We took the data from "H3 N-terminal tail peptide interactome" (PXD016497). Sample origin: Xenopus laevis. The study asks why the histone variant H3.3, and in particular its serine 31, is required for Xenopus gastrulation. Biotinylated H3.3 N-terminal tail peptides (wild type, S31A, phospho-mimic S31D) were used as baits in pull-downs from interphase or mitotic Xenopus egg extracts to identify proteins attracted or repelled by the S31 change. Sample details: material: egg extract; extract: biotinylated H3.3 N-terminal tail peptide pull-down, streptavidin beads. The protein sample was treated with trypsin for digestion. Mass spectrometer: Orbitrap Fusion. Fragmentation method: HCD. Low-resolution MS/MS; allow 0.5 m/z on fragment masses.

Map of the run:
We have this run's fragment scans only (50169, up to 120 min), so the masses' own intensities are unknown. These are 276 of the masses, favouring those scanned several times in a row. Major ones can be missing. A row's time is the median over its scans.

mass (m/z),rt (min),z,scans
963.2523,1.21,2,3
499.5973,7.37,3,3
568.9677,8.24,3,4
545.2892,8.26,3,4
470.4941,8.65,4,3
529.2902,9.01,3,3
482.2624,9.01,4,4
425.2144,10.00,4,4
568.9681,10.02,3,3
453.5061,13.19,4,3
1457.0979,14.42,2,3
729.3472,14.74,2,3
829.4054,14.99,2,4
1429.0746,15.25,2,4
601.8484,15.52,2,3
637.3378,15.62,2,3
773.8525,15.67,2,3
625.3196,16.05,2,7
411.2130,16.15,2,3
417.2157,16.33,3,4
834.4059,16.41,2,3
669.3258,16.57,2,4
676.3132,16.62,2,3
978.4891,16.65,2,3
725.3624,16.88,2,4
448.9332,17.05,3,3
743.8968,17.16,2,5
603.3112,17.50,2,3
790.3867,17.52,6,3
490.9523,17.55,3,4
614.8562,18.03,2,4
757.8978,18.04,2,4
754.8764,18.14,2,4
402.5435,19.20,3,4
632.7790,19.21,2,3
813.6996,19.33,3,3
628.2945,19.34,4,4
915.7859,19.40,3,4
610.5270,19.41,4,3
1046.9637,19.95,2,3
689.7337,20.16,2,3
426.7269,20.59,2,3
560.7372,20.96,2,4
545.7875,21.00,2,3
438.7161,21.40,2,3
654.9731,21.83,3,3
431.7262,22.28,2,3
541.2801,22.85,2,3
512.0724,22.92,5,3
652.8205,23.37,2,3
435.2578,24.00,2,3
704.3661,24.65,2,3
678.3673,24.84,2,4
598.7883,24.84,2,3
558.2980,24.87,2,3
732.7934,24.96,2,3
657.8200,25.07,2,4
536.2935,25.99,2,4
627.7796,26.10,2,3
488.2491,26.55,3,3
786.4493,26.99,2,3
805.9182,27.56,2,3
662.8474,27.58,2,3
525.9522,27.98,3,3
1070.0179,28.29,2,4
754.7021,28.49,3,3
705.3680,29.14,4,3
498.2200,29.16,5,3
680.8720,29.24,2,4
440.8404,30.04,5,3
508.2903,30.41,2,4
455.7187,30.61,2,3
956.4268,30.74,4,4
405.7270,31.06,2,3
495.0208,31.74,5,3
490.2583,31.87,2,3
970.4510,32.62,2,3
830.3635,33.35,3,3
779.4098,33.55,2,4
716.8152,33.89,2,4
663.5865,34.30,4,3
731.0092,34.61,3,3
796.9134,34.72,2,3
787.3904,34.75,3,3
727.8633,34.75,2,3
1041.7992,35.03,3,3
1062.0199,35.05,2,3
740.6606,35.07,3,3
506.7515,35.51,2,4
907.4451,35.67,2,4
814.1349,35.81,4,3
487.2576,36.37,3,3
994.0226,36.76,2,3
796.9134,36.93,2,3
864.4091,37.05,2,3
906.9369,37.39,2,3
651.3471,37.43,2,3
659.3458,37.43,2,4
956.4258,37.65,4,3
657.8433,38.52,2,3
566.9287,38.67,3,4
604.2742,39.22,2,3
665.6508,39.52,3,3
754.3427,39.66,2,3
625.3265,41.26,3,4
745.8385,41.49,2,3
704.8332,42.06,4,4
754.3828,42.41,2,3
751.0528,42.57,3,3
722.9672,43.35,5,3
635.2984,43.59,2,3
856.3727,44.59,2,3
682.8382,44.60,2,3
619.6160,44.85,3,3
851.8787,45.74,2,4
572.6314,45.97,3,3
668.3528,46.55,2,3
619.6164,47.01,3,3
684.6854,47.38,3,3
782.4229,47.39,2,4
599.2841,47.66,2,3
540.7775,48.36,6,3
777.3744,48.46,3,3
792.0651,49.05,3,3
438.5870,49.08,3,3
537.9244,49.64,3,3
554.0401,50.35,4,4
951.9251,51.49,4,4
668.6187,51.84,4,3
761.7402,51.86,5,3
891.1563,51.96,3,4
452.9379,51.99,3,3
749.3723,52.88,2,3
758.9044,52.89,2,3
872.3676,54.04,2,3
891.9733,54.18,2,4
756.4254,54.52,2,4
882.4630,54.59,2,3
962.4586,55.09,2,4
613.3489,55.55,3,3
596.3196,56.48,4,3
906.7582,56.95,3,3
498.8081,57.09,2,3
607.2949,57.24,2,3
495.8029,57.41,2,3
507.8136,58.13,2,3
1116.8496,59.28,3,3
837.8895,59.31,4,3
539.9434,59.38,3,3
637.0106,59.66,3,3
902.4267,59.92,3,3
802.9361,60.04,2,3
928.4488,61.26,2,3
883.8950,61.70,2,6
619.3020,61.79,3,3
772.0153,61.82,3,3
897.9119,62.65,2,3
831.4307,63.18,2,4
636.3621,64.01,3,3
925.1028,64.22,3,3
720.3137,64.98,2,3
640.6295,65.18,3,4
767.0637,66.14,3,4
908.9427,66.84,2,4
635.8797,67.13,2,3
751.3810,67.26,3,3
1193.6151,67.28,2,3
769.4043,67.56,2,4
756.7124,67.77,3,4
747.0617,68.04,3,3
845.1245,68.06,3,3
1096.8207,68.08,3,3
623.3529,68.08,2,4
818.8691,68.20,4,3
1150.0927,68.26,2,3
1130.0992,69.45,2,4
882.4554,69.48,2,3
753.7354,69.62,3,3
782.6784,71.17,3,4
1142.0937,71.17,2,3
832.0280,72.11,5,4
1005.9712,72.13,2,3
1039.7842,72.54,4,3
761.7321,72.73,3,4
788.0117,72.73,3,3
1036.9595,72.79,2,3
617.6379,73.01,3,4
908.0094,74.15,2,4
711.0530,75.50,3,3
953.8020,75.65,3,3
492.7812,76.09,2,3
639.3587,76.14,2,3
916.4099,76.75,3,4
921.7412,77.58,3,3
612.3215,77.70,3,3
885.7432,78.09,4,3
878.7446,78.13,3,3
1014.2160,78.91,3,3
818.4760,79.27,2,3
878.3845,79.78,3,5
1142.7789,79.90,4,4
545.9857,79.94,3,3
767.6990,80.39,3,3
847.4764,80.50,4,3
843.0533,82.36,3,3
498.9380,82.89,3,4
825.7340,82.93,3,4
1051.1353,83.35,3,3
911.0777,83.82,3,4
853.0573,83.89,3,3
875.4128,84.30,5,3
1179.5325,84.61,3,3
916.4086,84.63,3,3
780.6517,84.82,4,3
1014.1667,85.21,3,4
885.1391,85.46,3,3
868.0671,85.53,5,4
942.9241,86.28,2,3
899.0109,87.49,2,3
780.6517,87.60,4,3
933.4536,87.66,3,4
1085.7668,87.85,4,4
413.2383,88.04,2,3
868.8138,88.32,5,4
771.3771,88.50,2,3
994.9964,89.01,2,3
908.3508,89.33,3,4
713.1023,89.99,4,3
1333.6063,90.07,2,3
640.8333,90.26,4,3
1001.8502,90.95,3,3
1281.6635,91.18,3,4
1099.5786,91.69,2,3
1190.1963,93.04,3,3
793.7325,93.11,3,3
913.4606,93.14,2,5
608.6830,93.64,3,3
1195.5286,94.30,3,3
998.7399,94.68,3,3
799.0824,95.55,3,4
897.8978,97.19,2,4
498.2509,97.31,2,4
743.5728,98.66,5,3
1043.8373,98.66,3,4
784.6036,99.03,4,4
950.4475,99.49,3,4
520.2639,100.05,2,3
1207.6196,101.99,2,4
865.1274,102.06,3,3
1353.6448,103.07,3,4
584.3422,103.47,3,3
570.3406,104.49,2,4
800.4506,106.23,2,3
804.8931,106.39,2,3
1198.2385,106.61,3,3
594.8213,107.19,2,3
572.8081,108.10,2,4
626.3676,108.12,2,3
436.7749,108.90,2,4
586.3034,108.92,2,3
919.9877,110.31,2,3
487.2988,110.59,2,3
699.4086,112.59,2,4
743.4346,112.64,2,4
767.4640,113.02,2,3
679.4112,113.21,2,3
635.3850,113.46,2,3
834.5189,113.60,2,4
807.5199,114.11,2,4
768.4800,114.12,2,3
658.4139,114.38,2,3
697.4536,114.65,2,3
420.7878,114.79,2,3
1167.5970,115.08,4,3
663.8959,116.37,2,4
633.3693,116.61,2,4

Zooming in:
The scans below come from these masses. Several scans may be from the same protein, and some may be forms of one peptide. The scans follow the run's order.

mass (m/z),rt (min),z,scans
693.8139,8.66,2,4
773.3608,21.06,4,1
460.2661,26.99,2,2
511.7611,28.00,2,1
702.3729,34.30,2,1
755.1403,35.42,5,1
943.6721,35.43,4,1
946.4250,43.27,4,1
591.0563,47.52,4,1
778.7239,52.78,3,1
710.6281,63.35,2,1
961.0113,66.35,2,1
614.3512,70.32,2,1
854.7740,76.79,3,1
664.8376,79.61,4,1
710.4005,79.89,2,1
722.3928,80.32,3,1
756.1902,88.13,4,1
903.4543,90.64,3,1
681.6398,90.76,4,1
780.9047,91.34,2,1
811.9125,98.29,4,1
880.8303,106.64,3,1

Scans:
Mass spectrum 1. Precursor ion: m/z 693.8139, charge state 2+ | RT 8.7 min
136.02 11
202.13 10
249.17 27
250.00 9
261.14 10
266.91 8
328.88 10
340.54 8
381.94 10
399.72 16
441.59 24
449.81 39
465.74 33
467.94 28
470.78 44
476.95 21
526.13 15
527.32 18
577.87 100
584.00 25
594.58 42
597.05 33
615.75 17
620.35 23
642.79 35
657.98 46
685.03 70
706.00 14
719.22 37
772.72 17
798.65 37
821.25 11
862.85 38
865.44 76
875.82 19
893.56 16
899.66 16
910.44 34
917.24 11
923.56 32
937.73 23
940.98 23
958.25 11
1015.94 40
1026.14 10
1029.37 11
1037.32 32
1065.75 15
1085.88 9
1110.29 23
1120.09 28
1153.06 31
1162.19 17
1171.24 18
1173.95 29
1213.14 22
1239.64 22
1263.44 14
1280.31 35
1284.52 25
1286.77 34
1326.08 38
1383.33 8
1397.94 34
Candidates, best first: unidentified

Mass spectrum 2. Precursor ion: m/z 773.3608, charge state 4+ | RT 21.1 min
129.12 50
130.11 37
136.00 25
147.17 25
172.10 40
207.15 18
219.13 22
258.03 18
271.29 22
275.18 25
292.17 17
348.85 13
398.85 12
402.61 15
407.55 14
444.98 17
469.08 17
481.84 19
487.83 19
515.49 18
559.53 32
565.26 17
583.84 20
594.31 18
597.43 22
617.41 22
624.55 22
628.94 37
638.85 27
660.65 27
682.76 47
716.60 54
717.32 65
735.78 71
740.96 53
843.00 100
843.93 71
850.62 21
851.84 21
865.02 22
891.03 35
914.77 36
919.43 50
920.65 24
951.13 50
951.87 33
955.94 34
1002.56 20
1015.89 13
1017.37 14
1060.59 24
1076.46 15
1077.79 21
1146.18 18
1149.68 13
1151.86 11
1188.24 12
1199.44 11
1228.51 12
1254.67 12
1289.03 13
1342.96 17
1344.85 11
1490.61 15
Candidates, best first: {"KSTGKDLSASNNSEGNPTNQNTAEDQASPK": "very likely, 90%"}
Source protein: LOC496029 protein (snapc2.L, Q5PQ00)
What each peak is:
ion	m/z
y1-H2O	129.12
b19^2	951.87
y1	147.17
y10	1060.59
b6	617.41
b9^2	444.98
b20^2	1015.89
y24-H2O^2	1228.51

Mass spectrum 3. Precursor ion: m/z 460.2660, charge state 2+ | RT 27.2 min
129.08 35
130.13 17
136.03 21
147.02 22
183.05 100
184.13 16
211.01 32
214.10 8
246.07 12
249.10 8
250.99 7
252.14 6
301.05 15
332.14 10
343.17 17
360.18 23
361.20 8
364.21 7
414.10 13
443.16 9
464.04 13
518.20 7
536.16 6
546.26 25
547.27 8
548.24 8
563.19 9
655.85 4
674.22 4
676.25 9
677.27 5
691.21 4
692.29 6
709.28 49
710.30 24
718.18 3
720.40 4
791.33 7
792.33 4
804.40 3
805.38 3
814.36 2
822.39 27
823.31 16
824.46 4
Candidates, best first: {"PLYSVNVK": "near certain, 99%"}
Source protein: Ubiquitin carboxyl-terminal hydrolase (usp14.S, Q641D7)
What each peak is:
ion	m/z
a2	183.05
y6	709.28
y1-H2O	129.08
b2	211.01
y7	822.39
y5	546.26
y6 13C	710.30
y3	360.18
y1	147.02
imm(Y)	136.03
y3-NH3	343.17
y7 13C	823.31
y2	246.07
b4-H2O	443.16
y3 13C	361.20
y5 13C	547.27
y6-NH3	692.29
b6	674.22
y6-H2O	691.21
y7-NH3	805.38
y7-H2O	804.40

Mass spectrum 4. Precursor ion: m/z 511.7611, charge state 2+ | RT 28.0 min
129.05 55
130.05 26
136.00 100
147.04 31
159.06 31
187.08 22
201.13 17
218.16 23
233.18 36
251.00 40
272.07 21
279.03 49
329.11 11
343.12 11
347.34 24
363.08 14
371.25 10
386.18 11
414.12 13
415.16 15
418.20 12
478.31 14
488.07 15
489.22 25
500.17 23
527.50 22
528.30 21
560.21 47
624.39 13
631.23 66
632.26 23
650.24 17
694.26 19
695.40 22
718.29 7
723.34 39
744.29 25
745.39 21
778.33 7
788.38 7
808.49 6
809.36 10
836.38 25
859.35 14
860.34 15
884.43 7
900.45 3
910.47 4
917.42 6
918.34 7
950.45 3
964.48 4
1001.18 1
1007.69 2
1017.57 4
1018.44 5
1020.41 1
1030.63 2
Candidates, best first: {"YDIAAAAEAK": "near certain, 99%"}
Source protein: Replication factor C subunit 1 (rfc1.L, A0A974DXM6)
What each peak is:
ion	m/z
y7	631.23
y1-H2O	129.05
b2	279.03
y6	560.21
a2	251.00
y1	147.04
y8	744.29
y5	489.22
y2	218.16
y7 13C	632.26
y9	859.35
y4	418.20
y3-H2O	329.11
b8-NH3	788.38

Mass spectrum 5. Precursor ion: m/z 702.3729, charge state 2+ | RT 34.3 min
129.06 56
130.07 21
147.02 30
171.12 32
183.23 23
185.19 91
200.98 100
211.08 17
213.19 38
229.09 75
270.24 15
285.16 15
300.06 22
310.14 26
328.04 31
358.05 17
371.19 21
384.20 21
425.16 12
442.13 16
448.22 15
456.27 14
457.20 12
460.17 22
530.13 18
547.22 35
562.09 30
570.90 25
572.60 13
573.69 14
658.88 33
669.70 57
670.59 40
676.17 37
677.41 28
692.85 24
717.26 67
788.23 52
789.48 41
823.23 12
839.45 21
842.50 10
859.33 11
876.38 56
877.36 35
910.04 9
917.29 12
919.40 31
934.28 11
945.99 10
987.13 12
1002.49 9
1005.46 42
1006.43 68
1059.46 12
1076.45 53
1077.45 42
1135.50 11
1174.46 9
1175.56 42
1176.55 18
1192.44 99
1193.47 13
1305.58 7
Candidates, best first: {"EVVAESLNNTSIK": "near certain, 99%"}
Source protein: Replication factor C subunit 1 (rfc1.L, A0A974DXM6)
What each peak is:
ion	m/z
a2	200.98
b2	229.09
y8	876.38
y1-H2O	129.06
y10	1076.45
y9	1005.46
y10 13C	1077.45
y11	1175.56
y7	789.48
y6	676.17
y8 13C	877.36
b3	328.04
y1	147.02
y5	562.09
b3-H2O	310.14
a3	300.06
a4	371.19
y11 13C	1176.55
b2-H2O	211.08
y4	448.22
y10-NH3	1059.46
y8-NH3	859.33

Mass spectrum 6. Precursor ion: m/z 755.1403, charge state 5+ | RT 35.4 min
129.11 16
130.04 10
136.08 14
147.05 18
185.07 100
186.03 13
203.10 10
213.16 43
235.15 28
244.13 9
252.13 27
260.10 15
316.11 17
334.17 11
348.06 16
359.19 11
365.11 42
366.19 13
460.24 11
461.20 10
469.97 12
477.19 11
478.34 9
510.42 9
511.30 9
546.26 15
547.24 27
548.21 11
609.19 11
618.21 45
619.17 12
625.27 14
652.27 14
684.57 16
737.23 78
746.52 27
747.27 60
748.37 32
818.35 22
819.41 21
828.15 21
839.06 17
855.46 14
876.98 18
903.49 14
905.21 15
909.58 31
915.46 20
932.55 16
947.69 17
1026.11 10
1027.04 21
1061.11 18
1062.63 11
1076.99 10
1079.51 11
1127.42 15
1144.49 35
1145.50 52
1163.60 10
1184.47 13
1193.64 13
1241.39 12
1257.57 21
Candidates, best first: {"LVMTTPHVSEPVHGENEHDDEQDENNAEASAELK": "very likely, 90%"}
Source protein: a variant or close relative of Moesin isoform X1 (msn.S, A0A1L8F270)
What each peak is:
ion	m/z
a2	185.07
y7	747.27
y6	618.21
b2	213.16
y7 13C	748.37
b24^3	909.58
y5	547.24
y8	818.35
y1	147.05
b25^3	947.69
a3	316.11
y9	932.55
y2	260.10
b5	546.26
b6-H2O	625.27
y6 13C	619.17
b22^2 or y22^2	1241.39
y4	460.24
y19^2	1079.51
y21-H2O^2	1163.60

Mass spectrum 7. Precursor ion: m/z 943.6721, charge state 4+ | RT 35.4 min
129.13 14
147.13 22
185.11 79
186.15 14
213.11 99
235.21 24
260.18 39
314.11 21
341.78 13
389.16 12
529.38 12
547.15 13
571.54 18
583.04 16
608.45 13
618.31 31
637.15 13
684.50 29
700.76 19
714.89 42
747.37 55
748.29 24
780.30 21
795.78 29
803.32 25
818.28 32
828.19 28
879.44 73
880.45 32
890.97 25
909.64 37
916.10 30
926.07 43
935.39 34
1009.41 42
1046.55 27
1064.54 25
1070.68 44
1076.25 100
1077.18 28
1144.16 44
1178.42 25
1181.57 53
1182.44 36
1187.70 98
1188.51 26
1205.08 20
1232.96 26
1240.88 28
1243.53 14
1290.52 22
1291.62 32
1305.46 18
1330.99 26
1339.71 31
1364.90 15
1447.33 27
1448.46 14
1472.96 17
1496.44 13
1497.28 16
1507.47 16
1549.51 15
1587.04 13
Same neutral mass as scan 6, at another charge and at about the same time. The peaks in common include that scan's b2, b24^3, y1, y2, y5, y6, y7 and y8.
Candidates, best first: {"LVMTTPHVSEPVHGENEHDDEQDENNAEASAELK": "very likely, 90%"}
Source protein: a variant or close relative of Moesin isoform X1 (msn.S, A0A1L8F270)
What each peak is:
ion	m/z
y29^3 or b29^3	1076.25
b2	213.11
a2	185.11
b8	879.44
y7	747.37
y20^2	1144.16
b27^3	1009.41
b13^2	714.89
y2	260.18
b24^3	909.64
b12	1291.62
y8	818.28
b8 13C	880.45
y6	618.31
y22^2	1240.88
y10	1046.55
y26^2	1447.33
y7 13C	748.29
y12	1290.52
y1	147.13
b7	780.30
y1-H2O	129.13
y27^2	1496.44
y5	547.15
y3	389.16

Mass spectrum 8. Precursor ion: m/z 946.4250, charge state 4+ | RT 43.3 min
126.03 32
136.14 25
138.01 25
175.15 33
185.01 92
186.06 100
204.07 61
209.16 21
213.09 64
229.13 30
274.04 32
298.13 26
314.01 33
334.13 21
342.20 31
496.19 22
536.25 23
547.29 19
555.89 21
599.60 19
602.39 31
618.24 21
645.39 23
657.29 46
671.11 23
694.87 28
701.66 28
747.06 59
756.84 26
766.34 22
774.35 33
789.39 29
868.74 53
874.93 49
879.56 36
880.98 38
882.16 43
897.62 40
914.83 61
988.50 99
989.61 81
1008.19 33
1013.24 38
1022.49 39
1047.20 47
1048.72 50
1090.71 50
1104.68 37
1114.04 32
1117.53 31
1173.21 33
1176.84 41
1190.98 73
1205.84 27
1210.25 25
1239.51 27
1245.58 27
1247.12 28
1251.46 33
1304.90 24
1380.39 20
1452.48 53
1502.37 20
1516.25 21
Candidates, best first: {"LVMTTPHVPEPVHAEN[Deamidated]DHDDEQDENNAEASAELK": "long shot, 35%", "LVMTTPHVPEPVHAENDHDDEQDEN[Deamidated]NAEASAELK": "long shot, 20%", "LVMTTPHVPEPVHAENDHDDEQ[Deamidated]DENNAEASAELK": "long shot, 10%", "LVMTTPHVPEPVHAENDHDDEQDENN[Deamidated]AEASAELK": "long shot, 10%", "other": "long shot, 25%"}
Source protein: Moesin isoform X1 (msn.S, A0A1L8F270), if the peptide is right
What each peak is (top candidate):
ion	m/z
a2	185.01
y32^3	1190.98
b2	213.09
y26^2	1452.48
b8	879.56
y14^2	774.35
y21^2	1173.21
b21^3	789.39
b22^2	1247.12
b23^2	1304.90
y6	618.24
y27^2	1502.37
y5	547.29

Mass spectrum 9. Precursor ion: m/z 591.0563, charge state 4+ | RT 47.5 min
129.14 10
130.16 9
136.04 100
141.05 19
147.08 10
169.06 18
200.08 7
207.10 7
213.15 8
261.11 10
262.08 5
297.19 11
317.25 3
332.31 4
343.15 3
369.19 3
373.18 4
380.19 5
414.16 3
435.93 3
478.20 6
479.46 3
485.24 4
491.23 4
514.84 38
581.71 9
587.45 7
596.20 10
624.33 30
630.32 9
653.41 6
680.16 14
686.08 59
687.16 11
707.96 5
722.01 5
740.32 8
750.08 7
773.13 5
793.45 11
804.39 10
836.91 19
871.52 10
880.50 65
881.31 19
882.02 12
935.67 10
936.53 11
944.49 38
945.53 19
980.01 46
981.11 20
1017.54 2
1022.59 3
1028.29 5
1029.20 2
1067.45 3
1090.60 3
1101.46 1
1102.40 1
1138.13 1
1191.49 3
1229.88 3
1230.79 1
Candidates, best first: {"AAYPAQSSSLRPEDELERLTK": "near certain, 99%"}
Source protein: LIM domain containing preferred translocation partner in lipoma L homeolog isoform X1 (lpp.L, A0A1L8GA84)
What each peak is:
ion	m/z
imm(Y)	136.04
y15^2	880.50
y18^3	686.08
y17^2	980.01
y16^2	944.49
y14^2	836.91
b13^2 or y18-H2O^3	680.16
y1	147.08
y16-H2O^2	935.67
y7-NH3 or y15-H2O^2	871.52
y1-H2O	129.14
y16^3	630.32
y12^2	750.08
y15^3	587.45
y6^2	380.19
y3-H2O	343.15

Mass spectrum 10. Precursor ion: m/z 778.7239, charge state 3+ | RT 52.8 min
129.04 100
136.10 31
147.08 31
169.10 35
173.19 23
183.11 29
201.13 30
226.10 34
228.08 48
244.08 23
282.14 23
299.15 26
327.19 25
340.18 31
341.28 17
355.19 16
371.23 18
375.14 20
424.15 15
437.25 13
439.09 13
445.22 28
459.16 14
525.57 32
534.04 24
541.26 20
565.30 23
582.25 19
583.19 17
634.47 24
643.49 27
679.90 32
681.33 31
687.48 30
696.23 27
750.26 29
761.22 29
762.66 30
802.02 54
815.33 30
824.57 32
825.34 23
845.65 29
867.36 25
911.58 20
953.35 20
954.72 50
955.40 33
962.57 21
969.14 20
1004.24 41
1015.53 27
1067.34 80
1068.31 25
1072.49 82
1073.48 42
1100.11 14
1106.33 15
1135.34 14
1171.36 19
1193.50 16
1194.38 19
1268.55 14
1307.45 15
Candidates, best first: {"AGVVVSMSPAQLGSTMHKEFEK at M+1": "toss-up, 45%", "AGVVVSMSPAQ[Deamidated]LGSTMHKEFEK": "long shot, 5%", "other": "toss-up, 50%"}
Source protein: Succinate--CoA ligase [ADP/GDP-forming] subunit alpha, mitochondrial (suclg1.S, A0A1L8HKM0), if the peptide is right
What each peak is (top candidate):
ion	m/z
b2	129.04
y14^2	802.02
y17^2	954.72
b3	228.08
y18^2	1004.24
y8^2	525.57
y1	147.08
y15^2	845.65
a4	299.15
b4	327.19
y10	1193.50

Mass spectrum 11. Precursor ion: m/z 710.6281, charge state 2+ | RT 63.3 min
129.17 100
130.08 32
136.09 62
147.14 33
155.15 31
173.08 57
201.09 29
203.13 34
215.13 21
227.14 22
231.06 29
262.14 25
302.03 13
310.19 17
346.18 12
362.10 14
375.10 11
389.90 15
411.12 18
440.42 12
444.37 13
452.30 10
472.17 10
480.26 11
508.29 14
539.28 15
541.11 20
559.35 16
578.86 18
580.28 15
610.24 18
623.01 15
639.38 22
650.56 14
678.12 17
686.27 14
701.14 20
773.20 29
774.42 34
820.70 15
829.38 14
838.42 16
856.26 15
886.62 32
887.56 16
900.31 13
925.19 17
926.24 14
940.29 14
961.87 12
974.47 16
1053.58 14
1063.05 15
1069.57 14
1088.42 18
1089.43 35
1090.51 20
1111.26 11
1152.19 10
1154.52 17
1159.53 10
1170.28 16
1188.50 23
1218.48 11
Candidates, best first: unknown

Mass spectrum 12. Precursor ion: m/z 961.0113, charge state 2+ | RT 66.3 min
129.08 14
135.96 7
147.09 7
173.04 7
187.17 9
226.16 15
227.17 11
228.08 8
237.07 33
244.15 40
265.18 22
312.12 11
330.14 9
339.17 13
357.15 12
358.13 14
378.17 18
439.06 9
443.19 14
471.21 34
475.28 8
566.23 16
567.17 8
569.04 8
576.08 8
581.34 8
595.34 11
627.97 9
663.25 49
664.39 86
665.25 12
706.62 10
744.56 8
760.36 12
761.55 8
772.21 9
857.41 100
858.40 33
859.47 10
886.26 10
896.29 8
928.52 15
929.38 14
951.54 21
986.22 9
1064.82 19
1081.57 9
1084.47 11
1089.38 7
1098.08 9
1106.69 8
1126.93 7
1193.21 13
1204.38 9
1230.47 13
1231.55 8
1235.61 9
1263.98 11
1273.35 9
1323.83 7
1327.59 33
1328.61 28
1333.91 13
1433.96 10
Candidates, best first: {"TYITDPPYIPPPPPQPK": "near certain, 99%"}
Source protein: LIM domain containing preferred translocation partner in lipoma L homeolog isoform X1 (lpp.L, A0A1L8GA84)
What each peak is:
ion	m/z
y8	857.41
y12^2	664.39
y6	663.25
y2	244.15
y8 13C	858.40
y12	1327.59
a2	237.07
y12 13C	1328.61
b2	265.18
b8	951.54
b3	378.17
y5	566.23
y2-H2O	226.16
y1-H2O	129.08
y11	1230.47
y7	760.36
b5-H2O	576.08
y11 13C	1231.55
y5 13C	567.17
imm(Y)	135.96
y1	147.09

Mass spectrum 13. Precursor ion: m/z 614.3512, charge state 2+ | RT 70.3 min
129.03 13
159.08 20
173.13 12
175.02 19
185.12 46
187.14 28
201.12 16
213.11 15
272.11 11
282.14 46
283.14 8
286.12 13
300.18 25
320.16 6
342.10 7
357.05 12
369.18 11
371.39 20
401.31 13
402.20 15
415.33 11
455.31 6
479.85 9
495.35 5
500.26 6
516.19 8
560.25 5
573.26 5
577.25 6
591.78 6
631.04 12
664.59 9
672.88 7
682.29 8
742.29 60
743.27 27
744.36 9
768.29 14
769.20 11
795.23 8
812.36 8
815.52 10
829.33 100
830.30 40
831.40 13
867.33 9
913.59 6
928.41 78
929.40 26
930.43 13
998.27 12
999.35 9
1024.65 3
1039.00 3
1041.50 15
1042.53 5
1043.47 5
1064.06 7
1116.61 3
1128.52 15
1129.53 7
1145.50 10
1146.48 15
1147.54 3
Candidates, best first: {"VSIVSPEDILR": "near certain, 99%"}
Source protein: Ubiquitin carboxyl-terminal hydrolase (usp14.S, Q641D7)
What each peak is:
ion	m/z
y7	829.33
y8	928.41
y6	742.29
b3-H2O	282.14
y7 13C	830.30
b2	187.14
y6 13C	743.27
y8 13C	929.40
b3	300.18
a2	159.08
y1	175.02
y10	1128.52
y9	1041.50
y3	401.31
a3	272.11
y7^2	415.33
y4	516.19
y7-NH3	812.36
y10 13C	1129.53
y9 13C	1042.53

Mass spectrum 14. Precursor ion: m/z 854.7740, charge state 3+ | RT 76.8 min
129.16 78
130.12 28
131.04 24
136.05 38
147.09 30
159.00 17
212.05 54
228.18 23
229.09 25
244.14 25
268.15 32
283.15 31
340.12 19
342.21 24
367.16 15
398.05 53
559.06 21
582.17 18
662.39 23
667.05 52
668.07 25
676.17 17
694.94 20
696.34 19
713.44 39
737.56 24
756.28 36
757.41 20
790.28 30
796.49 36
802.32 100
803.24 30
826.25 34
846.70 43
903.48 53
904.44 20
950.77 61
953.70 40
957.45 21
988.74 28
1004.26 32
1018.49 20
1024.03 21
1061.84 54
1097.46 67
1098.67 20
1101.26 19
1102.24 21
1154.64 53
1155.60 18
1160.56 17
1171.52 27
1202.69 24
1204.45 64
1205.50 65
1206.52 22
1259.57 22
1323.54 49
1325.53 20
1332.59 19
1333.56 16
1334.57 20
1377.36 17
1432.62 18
Candidates, best first: {"ASPNADTTILFVKGEDFPANDIVK": "near certain, 99%"}
Source protein: Translocon-associated protein subunit alpha (ssr1.L, A0A8J0VI77)
What each peak is:
ion	m/z
y22^3	802.32
y20^2	1097.46
y11	1204.45
y19^2	1061.84
y8	903.48
y12^2	667.05
y15^2	846.70
y17^2	953.70
y7	756.28
y18^2	1004.26
y1	147.09
y14^2	790.28
y2-NH3	229.09
y22^2	1202.69
y3-NH3 or a4	342.21
y2-H2O or a3	228.18
y9	1018.49
y7 13C	757.41
y8 13C	904.44
y12	1332.59
b2	159.00
y12 13C	1333.56

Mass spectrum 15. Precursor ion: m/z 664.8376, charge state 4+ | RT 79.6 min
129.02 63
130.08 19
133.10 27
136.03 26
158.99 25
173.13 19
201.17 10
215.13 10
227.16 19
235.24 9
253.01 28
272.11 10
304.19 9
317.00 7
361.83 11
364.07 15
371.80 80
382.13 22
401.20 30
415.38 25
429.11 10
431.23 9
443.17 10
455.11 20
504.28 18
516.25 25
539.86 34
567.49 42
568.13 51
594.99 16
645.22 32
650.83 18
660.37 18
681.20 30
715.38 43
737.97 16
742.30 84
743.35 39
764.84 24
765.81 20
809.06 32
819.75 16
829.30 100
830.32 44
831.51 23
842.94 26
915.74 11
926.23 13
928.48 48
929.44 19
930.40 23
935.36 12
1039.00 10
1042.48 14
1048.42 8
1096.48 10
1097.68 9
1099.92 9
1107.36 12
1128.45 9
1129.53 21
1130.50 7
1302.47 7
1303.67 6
Relative to scan 13, the neutral mass is about 1428.63 Da heavier. The peaks in common include scan 13's y3, y4, y6, y7, y7^2 and y8.
Candidates, best first: {"HDEWIKFDDDKVSIVSPEDILR": "near certain, 99%"}
Source protein: Ubiquitin carboxyl-terminal hydrolase (usp14.S, Q641D7)
What each peak is:
ion	m/z
y7	829.30
y6	742.30
y6^2	371.80
b4	568.13
y8	928.48
y7 13C	830.32
b11^2	715.38
y15^3	567.49
y6 13C	743.35
y5	645.22
y3	401.20
b5	681.20
b2	253.01
y4	516.25
y7^2	415.38
imm(W)	158.99
b12^2	764.84
b3	382.13
y8 13C	929.44
prec-H2O^4	660.37
b3-H2O	364.07
y3^2	201.17
y10 or b19^2	1128.45

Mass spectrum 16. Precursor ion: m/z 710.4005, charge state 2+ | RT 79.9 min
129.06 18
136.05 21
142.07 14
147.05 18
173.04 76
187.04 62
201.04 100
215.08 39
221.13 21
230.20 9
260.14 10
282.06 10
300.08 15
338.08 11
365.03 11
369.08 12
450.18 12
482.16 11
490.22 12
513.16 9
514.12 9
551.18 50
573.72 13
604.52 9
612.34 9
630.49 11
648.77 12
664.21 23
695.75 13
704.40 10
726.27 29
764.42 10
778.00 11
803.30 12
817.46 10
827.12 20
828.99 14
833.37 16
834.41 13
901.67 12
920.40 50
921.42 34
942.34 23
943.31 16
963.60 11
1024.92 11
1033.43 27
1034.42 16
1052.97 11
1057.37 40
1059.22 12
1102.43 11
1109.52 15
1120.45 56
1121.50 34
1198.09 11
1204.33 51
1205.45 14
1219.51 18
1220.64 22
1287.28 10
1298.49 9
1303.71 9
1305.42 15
Candidates, best first: {"SLVSLSETLTELK": "near certain, 99%"}
Source protein: LOC495502 protein (LOC495502, Q3B8L5)
What each peak is:
ion	m/z
b2	201.04
a2	173.04
y10	1120.45
y8	920.40
y8 13C	921.42
y10 13C	1121.50
y9	1033.43
y11	1219.51
y1-H2O	129.06
y1	147.05
y7	833.37
y9 13C	1034.42
b3	300.08
b4-H2O	369.08
y4	490.22
b5-H2O	482.16
y6	704.40
b8	817.46
y2	260.14
b3-H2O	282.06

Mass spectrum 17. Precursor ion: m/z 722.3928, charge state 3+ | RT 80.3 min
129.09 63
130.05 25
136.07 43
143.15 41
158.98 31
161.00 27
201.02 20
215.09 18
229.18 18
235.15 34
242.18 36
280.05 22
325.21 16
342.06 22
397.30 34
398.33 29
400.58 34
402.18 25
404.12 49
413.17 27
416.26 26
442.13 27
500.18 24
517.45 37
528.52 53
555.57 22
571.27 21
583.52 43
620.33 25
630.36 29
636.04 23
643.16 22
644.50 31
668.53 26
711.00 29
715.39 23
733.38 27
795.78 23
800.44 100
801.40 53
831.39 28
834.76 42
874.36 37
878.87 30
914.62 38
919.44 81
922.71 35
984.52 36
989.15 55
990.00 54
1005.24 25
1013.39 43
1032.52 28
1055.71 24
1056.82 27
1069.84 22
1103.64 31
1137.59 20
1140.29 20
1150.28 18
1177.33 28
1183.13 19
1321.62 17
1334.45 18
Candidates, best first: not identified

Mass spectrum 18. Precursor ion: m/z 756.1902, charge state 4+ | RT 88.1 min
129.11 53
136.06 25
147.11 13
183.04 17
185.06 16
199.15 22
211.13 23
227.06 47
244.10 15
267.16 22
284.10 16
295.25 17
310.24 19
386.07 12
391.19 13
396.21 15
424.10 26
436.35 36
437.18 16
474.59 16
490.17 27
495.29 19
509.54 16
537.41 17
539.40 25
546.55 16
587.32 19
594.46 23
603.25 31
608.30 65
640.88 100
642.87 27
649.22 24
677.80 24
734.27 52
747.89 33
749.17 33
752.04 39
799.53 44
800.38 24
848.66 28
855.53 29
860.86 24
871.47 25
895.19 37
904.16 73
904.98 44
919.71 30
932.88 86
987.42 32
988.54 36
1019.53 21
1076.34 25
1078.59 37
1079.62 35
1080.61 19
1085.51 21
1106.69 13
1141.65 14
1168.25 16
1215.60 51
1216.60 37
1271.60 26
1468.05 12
Candidates, best first: {"PELAVDRVVVHPLVLLSVVDHFNRIGK": "near certain, 99%"}
Source protein: 26S proteasome non-ATPase regulatory subunit 7 (psmd7.L, Q66IY6)
What each peak is:
ion	m/z
y25^3	932.88
y16^2	904.16
b11^2	608.30
y1-H2O	129.11
y6	734.27
b11	1215.60
b2	227.06
b11 13C	1216.60
y24^3 or y16-H2O^2	895.19
b10	1078.59
y7^2	436.35
y20^3	747.89
y13^2	749.17
y16^3	603.25
b17^2	919.71
y15^2	855.53
b9^2	490.17
y11	1271.60
y7	871.47
b20^2	1076.34
a2	199.15
y9	1085.51
y5	587.32
b7^2	391.19
y1	147.11

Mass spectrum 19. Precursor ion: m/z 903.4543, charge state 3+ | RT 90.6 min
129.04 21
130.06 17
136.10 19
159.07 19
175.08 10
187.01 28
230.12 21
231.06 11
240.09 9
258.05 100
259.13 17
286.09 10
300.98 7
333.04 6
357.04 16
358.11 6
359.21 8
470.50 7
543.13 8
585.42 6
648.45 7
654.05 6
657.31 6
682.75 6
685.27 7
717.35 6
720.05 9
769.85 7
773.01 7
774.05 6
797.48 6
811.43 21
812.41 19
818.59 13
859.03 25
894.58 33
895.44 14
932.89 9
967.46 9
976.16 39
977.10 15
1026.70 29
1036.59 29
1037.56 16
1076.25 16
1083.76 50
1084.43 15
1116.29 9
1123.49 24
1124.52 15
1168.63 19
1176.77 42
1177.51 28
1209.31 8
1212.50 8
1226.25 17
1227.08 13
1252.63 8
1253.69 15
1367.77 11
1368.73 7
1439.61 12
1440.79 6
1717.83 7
Candidates, best first: {"AWVWNTYADYADESPKPELLAIR": "near certain, 99%"}
Source protein: Ran-specific GTPase-activating protein (ranbp1.L, A0A8J0TPF7)
What each peak is:
ion	m/z
b2	258.05
y19^2	1083.76
y20^2	1176.77
y17^2	976.16
y16^2	894.58
y18^2	1026.70
y9	1036.59
y15^2	859.03
y10	1123.49
a2	230.12
y7	811.43
imm(W)	159.07
imm(Y)	136.10
y21^2	1226.25
b3	357.04
y9 13C	1037.56
y10 13C	1124.52
y12	1367.77
y1	175.08
y13^2	720.05
y17-NH3^2 or y17-H2O^2	967.46
b2-H2O	240.09
b4	543.13
y11	1252.63
y3	359.21
y8^2	470.50
y12 13C	1368.73
y5	585.42
b5	657.31

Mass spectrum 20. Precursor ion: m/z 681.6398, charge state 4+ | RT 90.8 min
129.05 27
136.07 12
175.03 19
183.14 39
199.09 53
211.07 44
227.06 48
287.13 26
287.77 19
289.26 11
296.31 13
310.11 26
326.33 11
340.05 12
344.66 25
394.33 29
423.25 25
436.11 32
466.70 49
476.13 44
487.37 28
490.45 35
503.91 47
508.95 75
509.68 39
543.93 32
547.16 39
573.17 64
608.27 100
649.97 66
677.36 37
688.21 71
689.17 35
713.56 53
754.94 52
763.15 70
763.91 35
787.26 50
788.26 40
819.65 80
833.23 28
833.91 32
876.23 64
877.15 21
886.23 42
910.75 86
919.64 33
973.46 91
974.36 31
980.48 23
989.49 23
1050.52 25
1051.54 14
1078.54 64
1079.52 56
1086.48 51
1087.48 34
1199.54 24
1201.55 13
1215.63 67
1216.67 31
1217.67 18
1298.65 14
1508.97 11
Compared with scan 18, this peptide measures about 298.20 Da lighter. The peaks in common include scan 18's b2, b9^2, b10, b11, b11^2 and b17^2. Shifted by that mass, divided by the ion's charge: scan 18's y5 to 289.26 (y2 here), y6 to 436.11 (y3 here), y7 to 573.17 (y4 here), y7^2 to 287.13 (y4^2 here), y9 to 787.26 (y6 here).
Candidates, best first: {"PELAVDRVVVHPLVLLSVVDHFNR": "near certain, 99%"}
Source protein: 26S proteasome non-ATPase regulatory subunit 7 (psmd7.L, Q66IY6)
What each peak is:
ion	m/z
b11^2	608.27
y8	973.46
b15^2	819.65
b14^3	508.95
y5	688.21
b14^2	763.15
b11	1215.63
y11^2	649.97
y4	573.17
b16^2 or y23^3	876.23
b10	1078.54
a2	199.09
b13^2	713.56
y13^2	754.94
y9	1086.48
y6	787.26
b2	227.06
y13^3	503.91
b13^3	476.13
y7	886.23
prec-H2O^4	677.36
b9^2	490.45
y5 13C	689.17
y9 13C	1087.48
b17^2	919.64
y3	436.11
b11 13C	1216.67
y8 13C	974.36
y6^2	394.33
y22^3	833.23
y8^2	487.37
y4^2	287.13
a10 or y18^2	1050.52
y5^2	344.66
y10	1199.54
y1	175.03
y11	1298.65
b3	340.05
y2	289.26
y13	1508.97

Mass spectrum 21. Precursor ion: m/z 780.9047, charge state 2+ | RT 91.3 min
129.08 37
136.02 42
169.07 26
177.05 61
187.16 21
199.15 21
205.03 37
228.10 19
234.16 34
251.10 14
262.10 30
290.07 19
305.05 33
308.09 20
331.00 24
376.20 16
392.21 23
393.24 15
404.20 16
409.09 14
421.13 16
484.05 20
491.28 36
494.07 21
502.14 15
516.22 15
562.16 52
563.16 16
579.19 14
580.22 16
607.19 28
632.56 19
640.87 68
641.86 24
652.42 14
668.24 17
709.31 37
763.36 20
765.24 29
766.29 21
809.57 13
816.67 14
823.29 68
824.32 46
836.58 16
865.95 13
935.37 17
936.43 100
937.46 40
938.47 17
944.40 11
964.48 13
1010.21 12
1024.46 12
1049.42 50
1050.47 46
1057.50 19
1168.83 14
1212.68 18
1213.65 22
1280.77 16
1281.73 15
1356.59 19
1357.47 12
Candidates, best first: {"GFGSYLLNFASVASK": "near certain, 99%"}
Source protein: Synapse-associated protein 1 (syap1.S, Q7ZYD8)
What each peak is:
ion	m/z
y9	936.43
y8	823.29
a2	177.05
y6	562.16
y10	1049.42
y8 13C	824.32
imm(Y)	136.02
y9 13C	937.46
y1-H2O	129.08
b2	205.03
y7	709.31
y5	491.28
y2	234.16
y3	305.05
b3	262.10
b6-H2O	607.19
b4-H2O	331.00
b2-H2O	187.16
b5-H2O	494.07
a5	484.05
y13	1356.59
y11	1212.68
y4	404.20
y6 13C	563.16
y13 13C	1357.47

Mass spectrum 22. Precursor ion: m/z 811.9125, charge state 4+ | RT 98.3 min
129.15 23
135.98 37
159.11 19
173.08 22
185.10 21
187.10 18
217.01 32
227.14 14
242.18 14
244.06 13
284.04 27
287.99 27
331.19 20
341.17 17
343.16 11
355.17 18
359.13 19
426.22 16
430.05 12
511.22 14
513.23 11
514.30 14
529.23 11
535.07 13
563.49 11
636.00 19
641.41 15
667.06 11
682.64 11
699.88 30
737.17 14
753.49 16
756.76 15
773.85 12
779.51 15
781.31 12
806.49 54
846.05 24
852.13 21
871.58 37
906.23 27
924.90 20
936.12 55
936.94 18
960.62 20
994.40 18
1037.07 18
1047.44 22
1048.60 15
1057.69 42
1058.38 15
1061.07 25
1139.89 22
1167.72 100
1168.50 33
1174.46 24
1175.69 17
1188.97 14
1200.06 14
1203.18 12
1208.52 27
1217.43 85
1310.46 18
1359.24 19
Candidates, best first: {"SEAAVAPWVGYNEEETIQQQILALSADRR": "near certain, 99%"}
Source protein: Synapse-associated protein 1 (syap1.S, Q7ZYD8)
What each peak is:
ion	m/z
y20^2	1167.72
y21^2	1217.43
y16^2	936.12
y18^2	1057.69
imm(Y)	135.98
y15^2	871.58
b2	217.01
y12^2	699.88
y23^3	906.23
b3	287.99
y2	331.19
y11^2	636.00
imm(W)	159.11
b4	359.13
y22^2	1310.46
b4-H2O	341.17
b6-H2O	511.22
b6	529.23

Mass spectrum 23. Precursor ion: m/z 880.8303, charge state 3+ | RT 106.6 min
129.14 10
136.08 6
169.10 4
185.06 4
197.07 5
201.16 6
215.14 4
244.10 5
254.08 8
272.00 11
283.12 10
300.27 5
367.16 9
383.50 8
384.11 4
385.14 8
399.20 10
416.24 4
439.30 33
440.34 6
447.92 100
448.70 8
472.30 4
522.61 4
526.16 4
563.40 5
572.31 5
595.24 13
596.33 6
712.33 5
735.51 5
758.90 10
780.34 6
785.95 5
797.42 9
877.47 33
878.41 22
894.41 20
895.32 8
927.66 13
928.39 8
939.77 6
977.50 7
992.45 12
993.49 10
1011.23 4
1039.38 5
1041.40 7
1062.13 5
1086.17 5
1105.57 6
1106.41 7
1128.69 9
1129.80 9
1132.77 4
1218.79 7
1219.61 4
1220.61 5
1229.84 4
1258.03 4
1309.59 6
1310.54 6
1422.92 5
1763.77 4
Candidates, best first: {"[Acetyl]-AASLSSEVHSLGQLLIDPGKPLPLR": "near certain, 99%"}
Source protein: Deoxyhypusine hydroxylase (dohh, Q66KT3)
What each peak is:
ion	m/z
y8	877.47
y8^2	439.30
y8 13C	878.41
y17^2	927.66
y5	595.24
y9	992.45
b3	272.00
y14^2	758.90
y21^2 or b22^2	1128.69
y3-H2O or b4-H2O	367.16
b3-H2O	254.08
b11-H2O	1106.41
y18^2	977.50
y19^2	1041.40
y11	1218.79
y5 13C	596.33
b13	1309.59
y7	780.34
y10	1105.57
b13 13C	1310.54
a3	244.10
b2	185.06
b17	1763.77
b10	1011.23

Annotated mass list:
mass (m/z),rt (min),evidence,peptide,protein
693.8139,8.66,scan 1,unknown,-
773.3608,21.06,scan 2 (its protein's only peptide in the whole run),KSTGKDLSASNNSEGNPTNQNTAEDQASPK,snapc2.L (rests on one peptide)
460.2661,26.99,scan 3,PLYSVNVK,usp14.S
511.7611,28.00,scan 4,YDIAAAAEAK,rfc1.L
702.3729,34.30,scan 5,EVVAESLNNTSIK,rfc1.L
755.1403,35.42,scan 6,LVMTTPHVSEPVHGENEHDDEQDENNAEASAELK,a variant or close relative of msn.S
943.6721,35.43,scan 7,LVMTTPHVSEPVHGENEHDDEQDENNAEASAELK,a variant or close relative of msn.S
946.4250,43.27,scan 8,LVMTTPHVPEPVHAEN[Deamidated]DHDDEQDENNAEASAELK (only a guess),"msn.S, if the peptide is right"
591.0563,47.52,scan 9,AAYPAQSSSLRPEDELERLTK,lpp.L
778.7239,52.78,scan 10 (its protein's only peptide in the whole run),AGVVVSMSPAQLGSTMHKEFEK at M+1 (only a guess),"suclg1.S, if the peptide is right (rests on one peptide)"
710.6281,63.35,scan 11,unknown,-
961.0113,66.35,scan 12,TYITDPPYIPPPPPQPK,lpp.L
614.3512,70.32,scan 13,VSIVSPEDILR,usp14.S
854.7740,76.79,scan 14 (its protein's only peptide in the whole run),ASPNADTTILFVKGEDFPANDIVK,ssr1.L (rests on one peptide)
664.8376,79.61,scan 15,HDEWIKFDDDKVSIVSPEDILR,usp14.S
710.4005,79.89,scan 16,SLVSLSETLTELK,LOC495502 protein (Q3B8L5)
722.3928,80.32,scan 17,unknown,-
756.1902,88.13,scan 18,PELAVDRVVVHPLVLLSVVDHFNRIGK,psmd7.L
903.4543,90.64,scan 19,AWVWNTYADYADESPKPELLAIR,ranbp1.L
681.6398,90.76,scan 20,PELAVDRVVVHPLVLLSVVDHFNR,psmd7.L
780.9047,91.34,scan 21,GFGSYLLNFASVASK,syap1.S
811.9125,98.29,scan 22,SEAAVAPWVGYNEEETIQQQILALSADRR,syap1.S
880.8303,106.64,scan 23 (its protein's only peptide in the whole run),[Acetyl]-AASLSSEVHSLGQLLIDPGKPLPLR,dohh (rests on one peptide)

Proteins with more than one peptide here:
- Scans 3, 13 and 15: 3 peptides of Ubiquitin carboxyl-terminal hydrolase (usp14.S, Q641D7). These scans cover residues 2-9 and 439-460 of its 489 residues.
- Scans 4 and 5: 2 peptides of Replication factor C subunit 1 (rfc1.L, A0A974DXM6). These scans cover residues 481-490 and 682-694 of its 1147 residues.
- Scans 9 and 12: 2 peptides of LIM domain containing preferred translocation partner in lipoma L homeolog isoform X1 (lpp.L, A0A1L8GA84). These scans cover residues 377-414 of its 628 residues.
- Scans 18 and 20: 2 peptides of 26S proteasome non-ATPase regulatory subunit 7 (psmd7.L, Q66IY6). These scans cover residues 2-28 of its 320 residues.
- Scans 21 and 22: 2 peptides of Synapse-associated protein 1 (syap1.S, Q7ZYD8). These scans cover residues 69-83 and 133-161 of its 364 residues.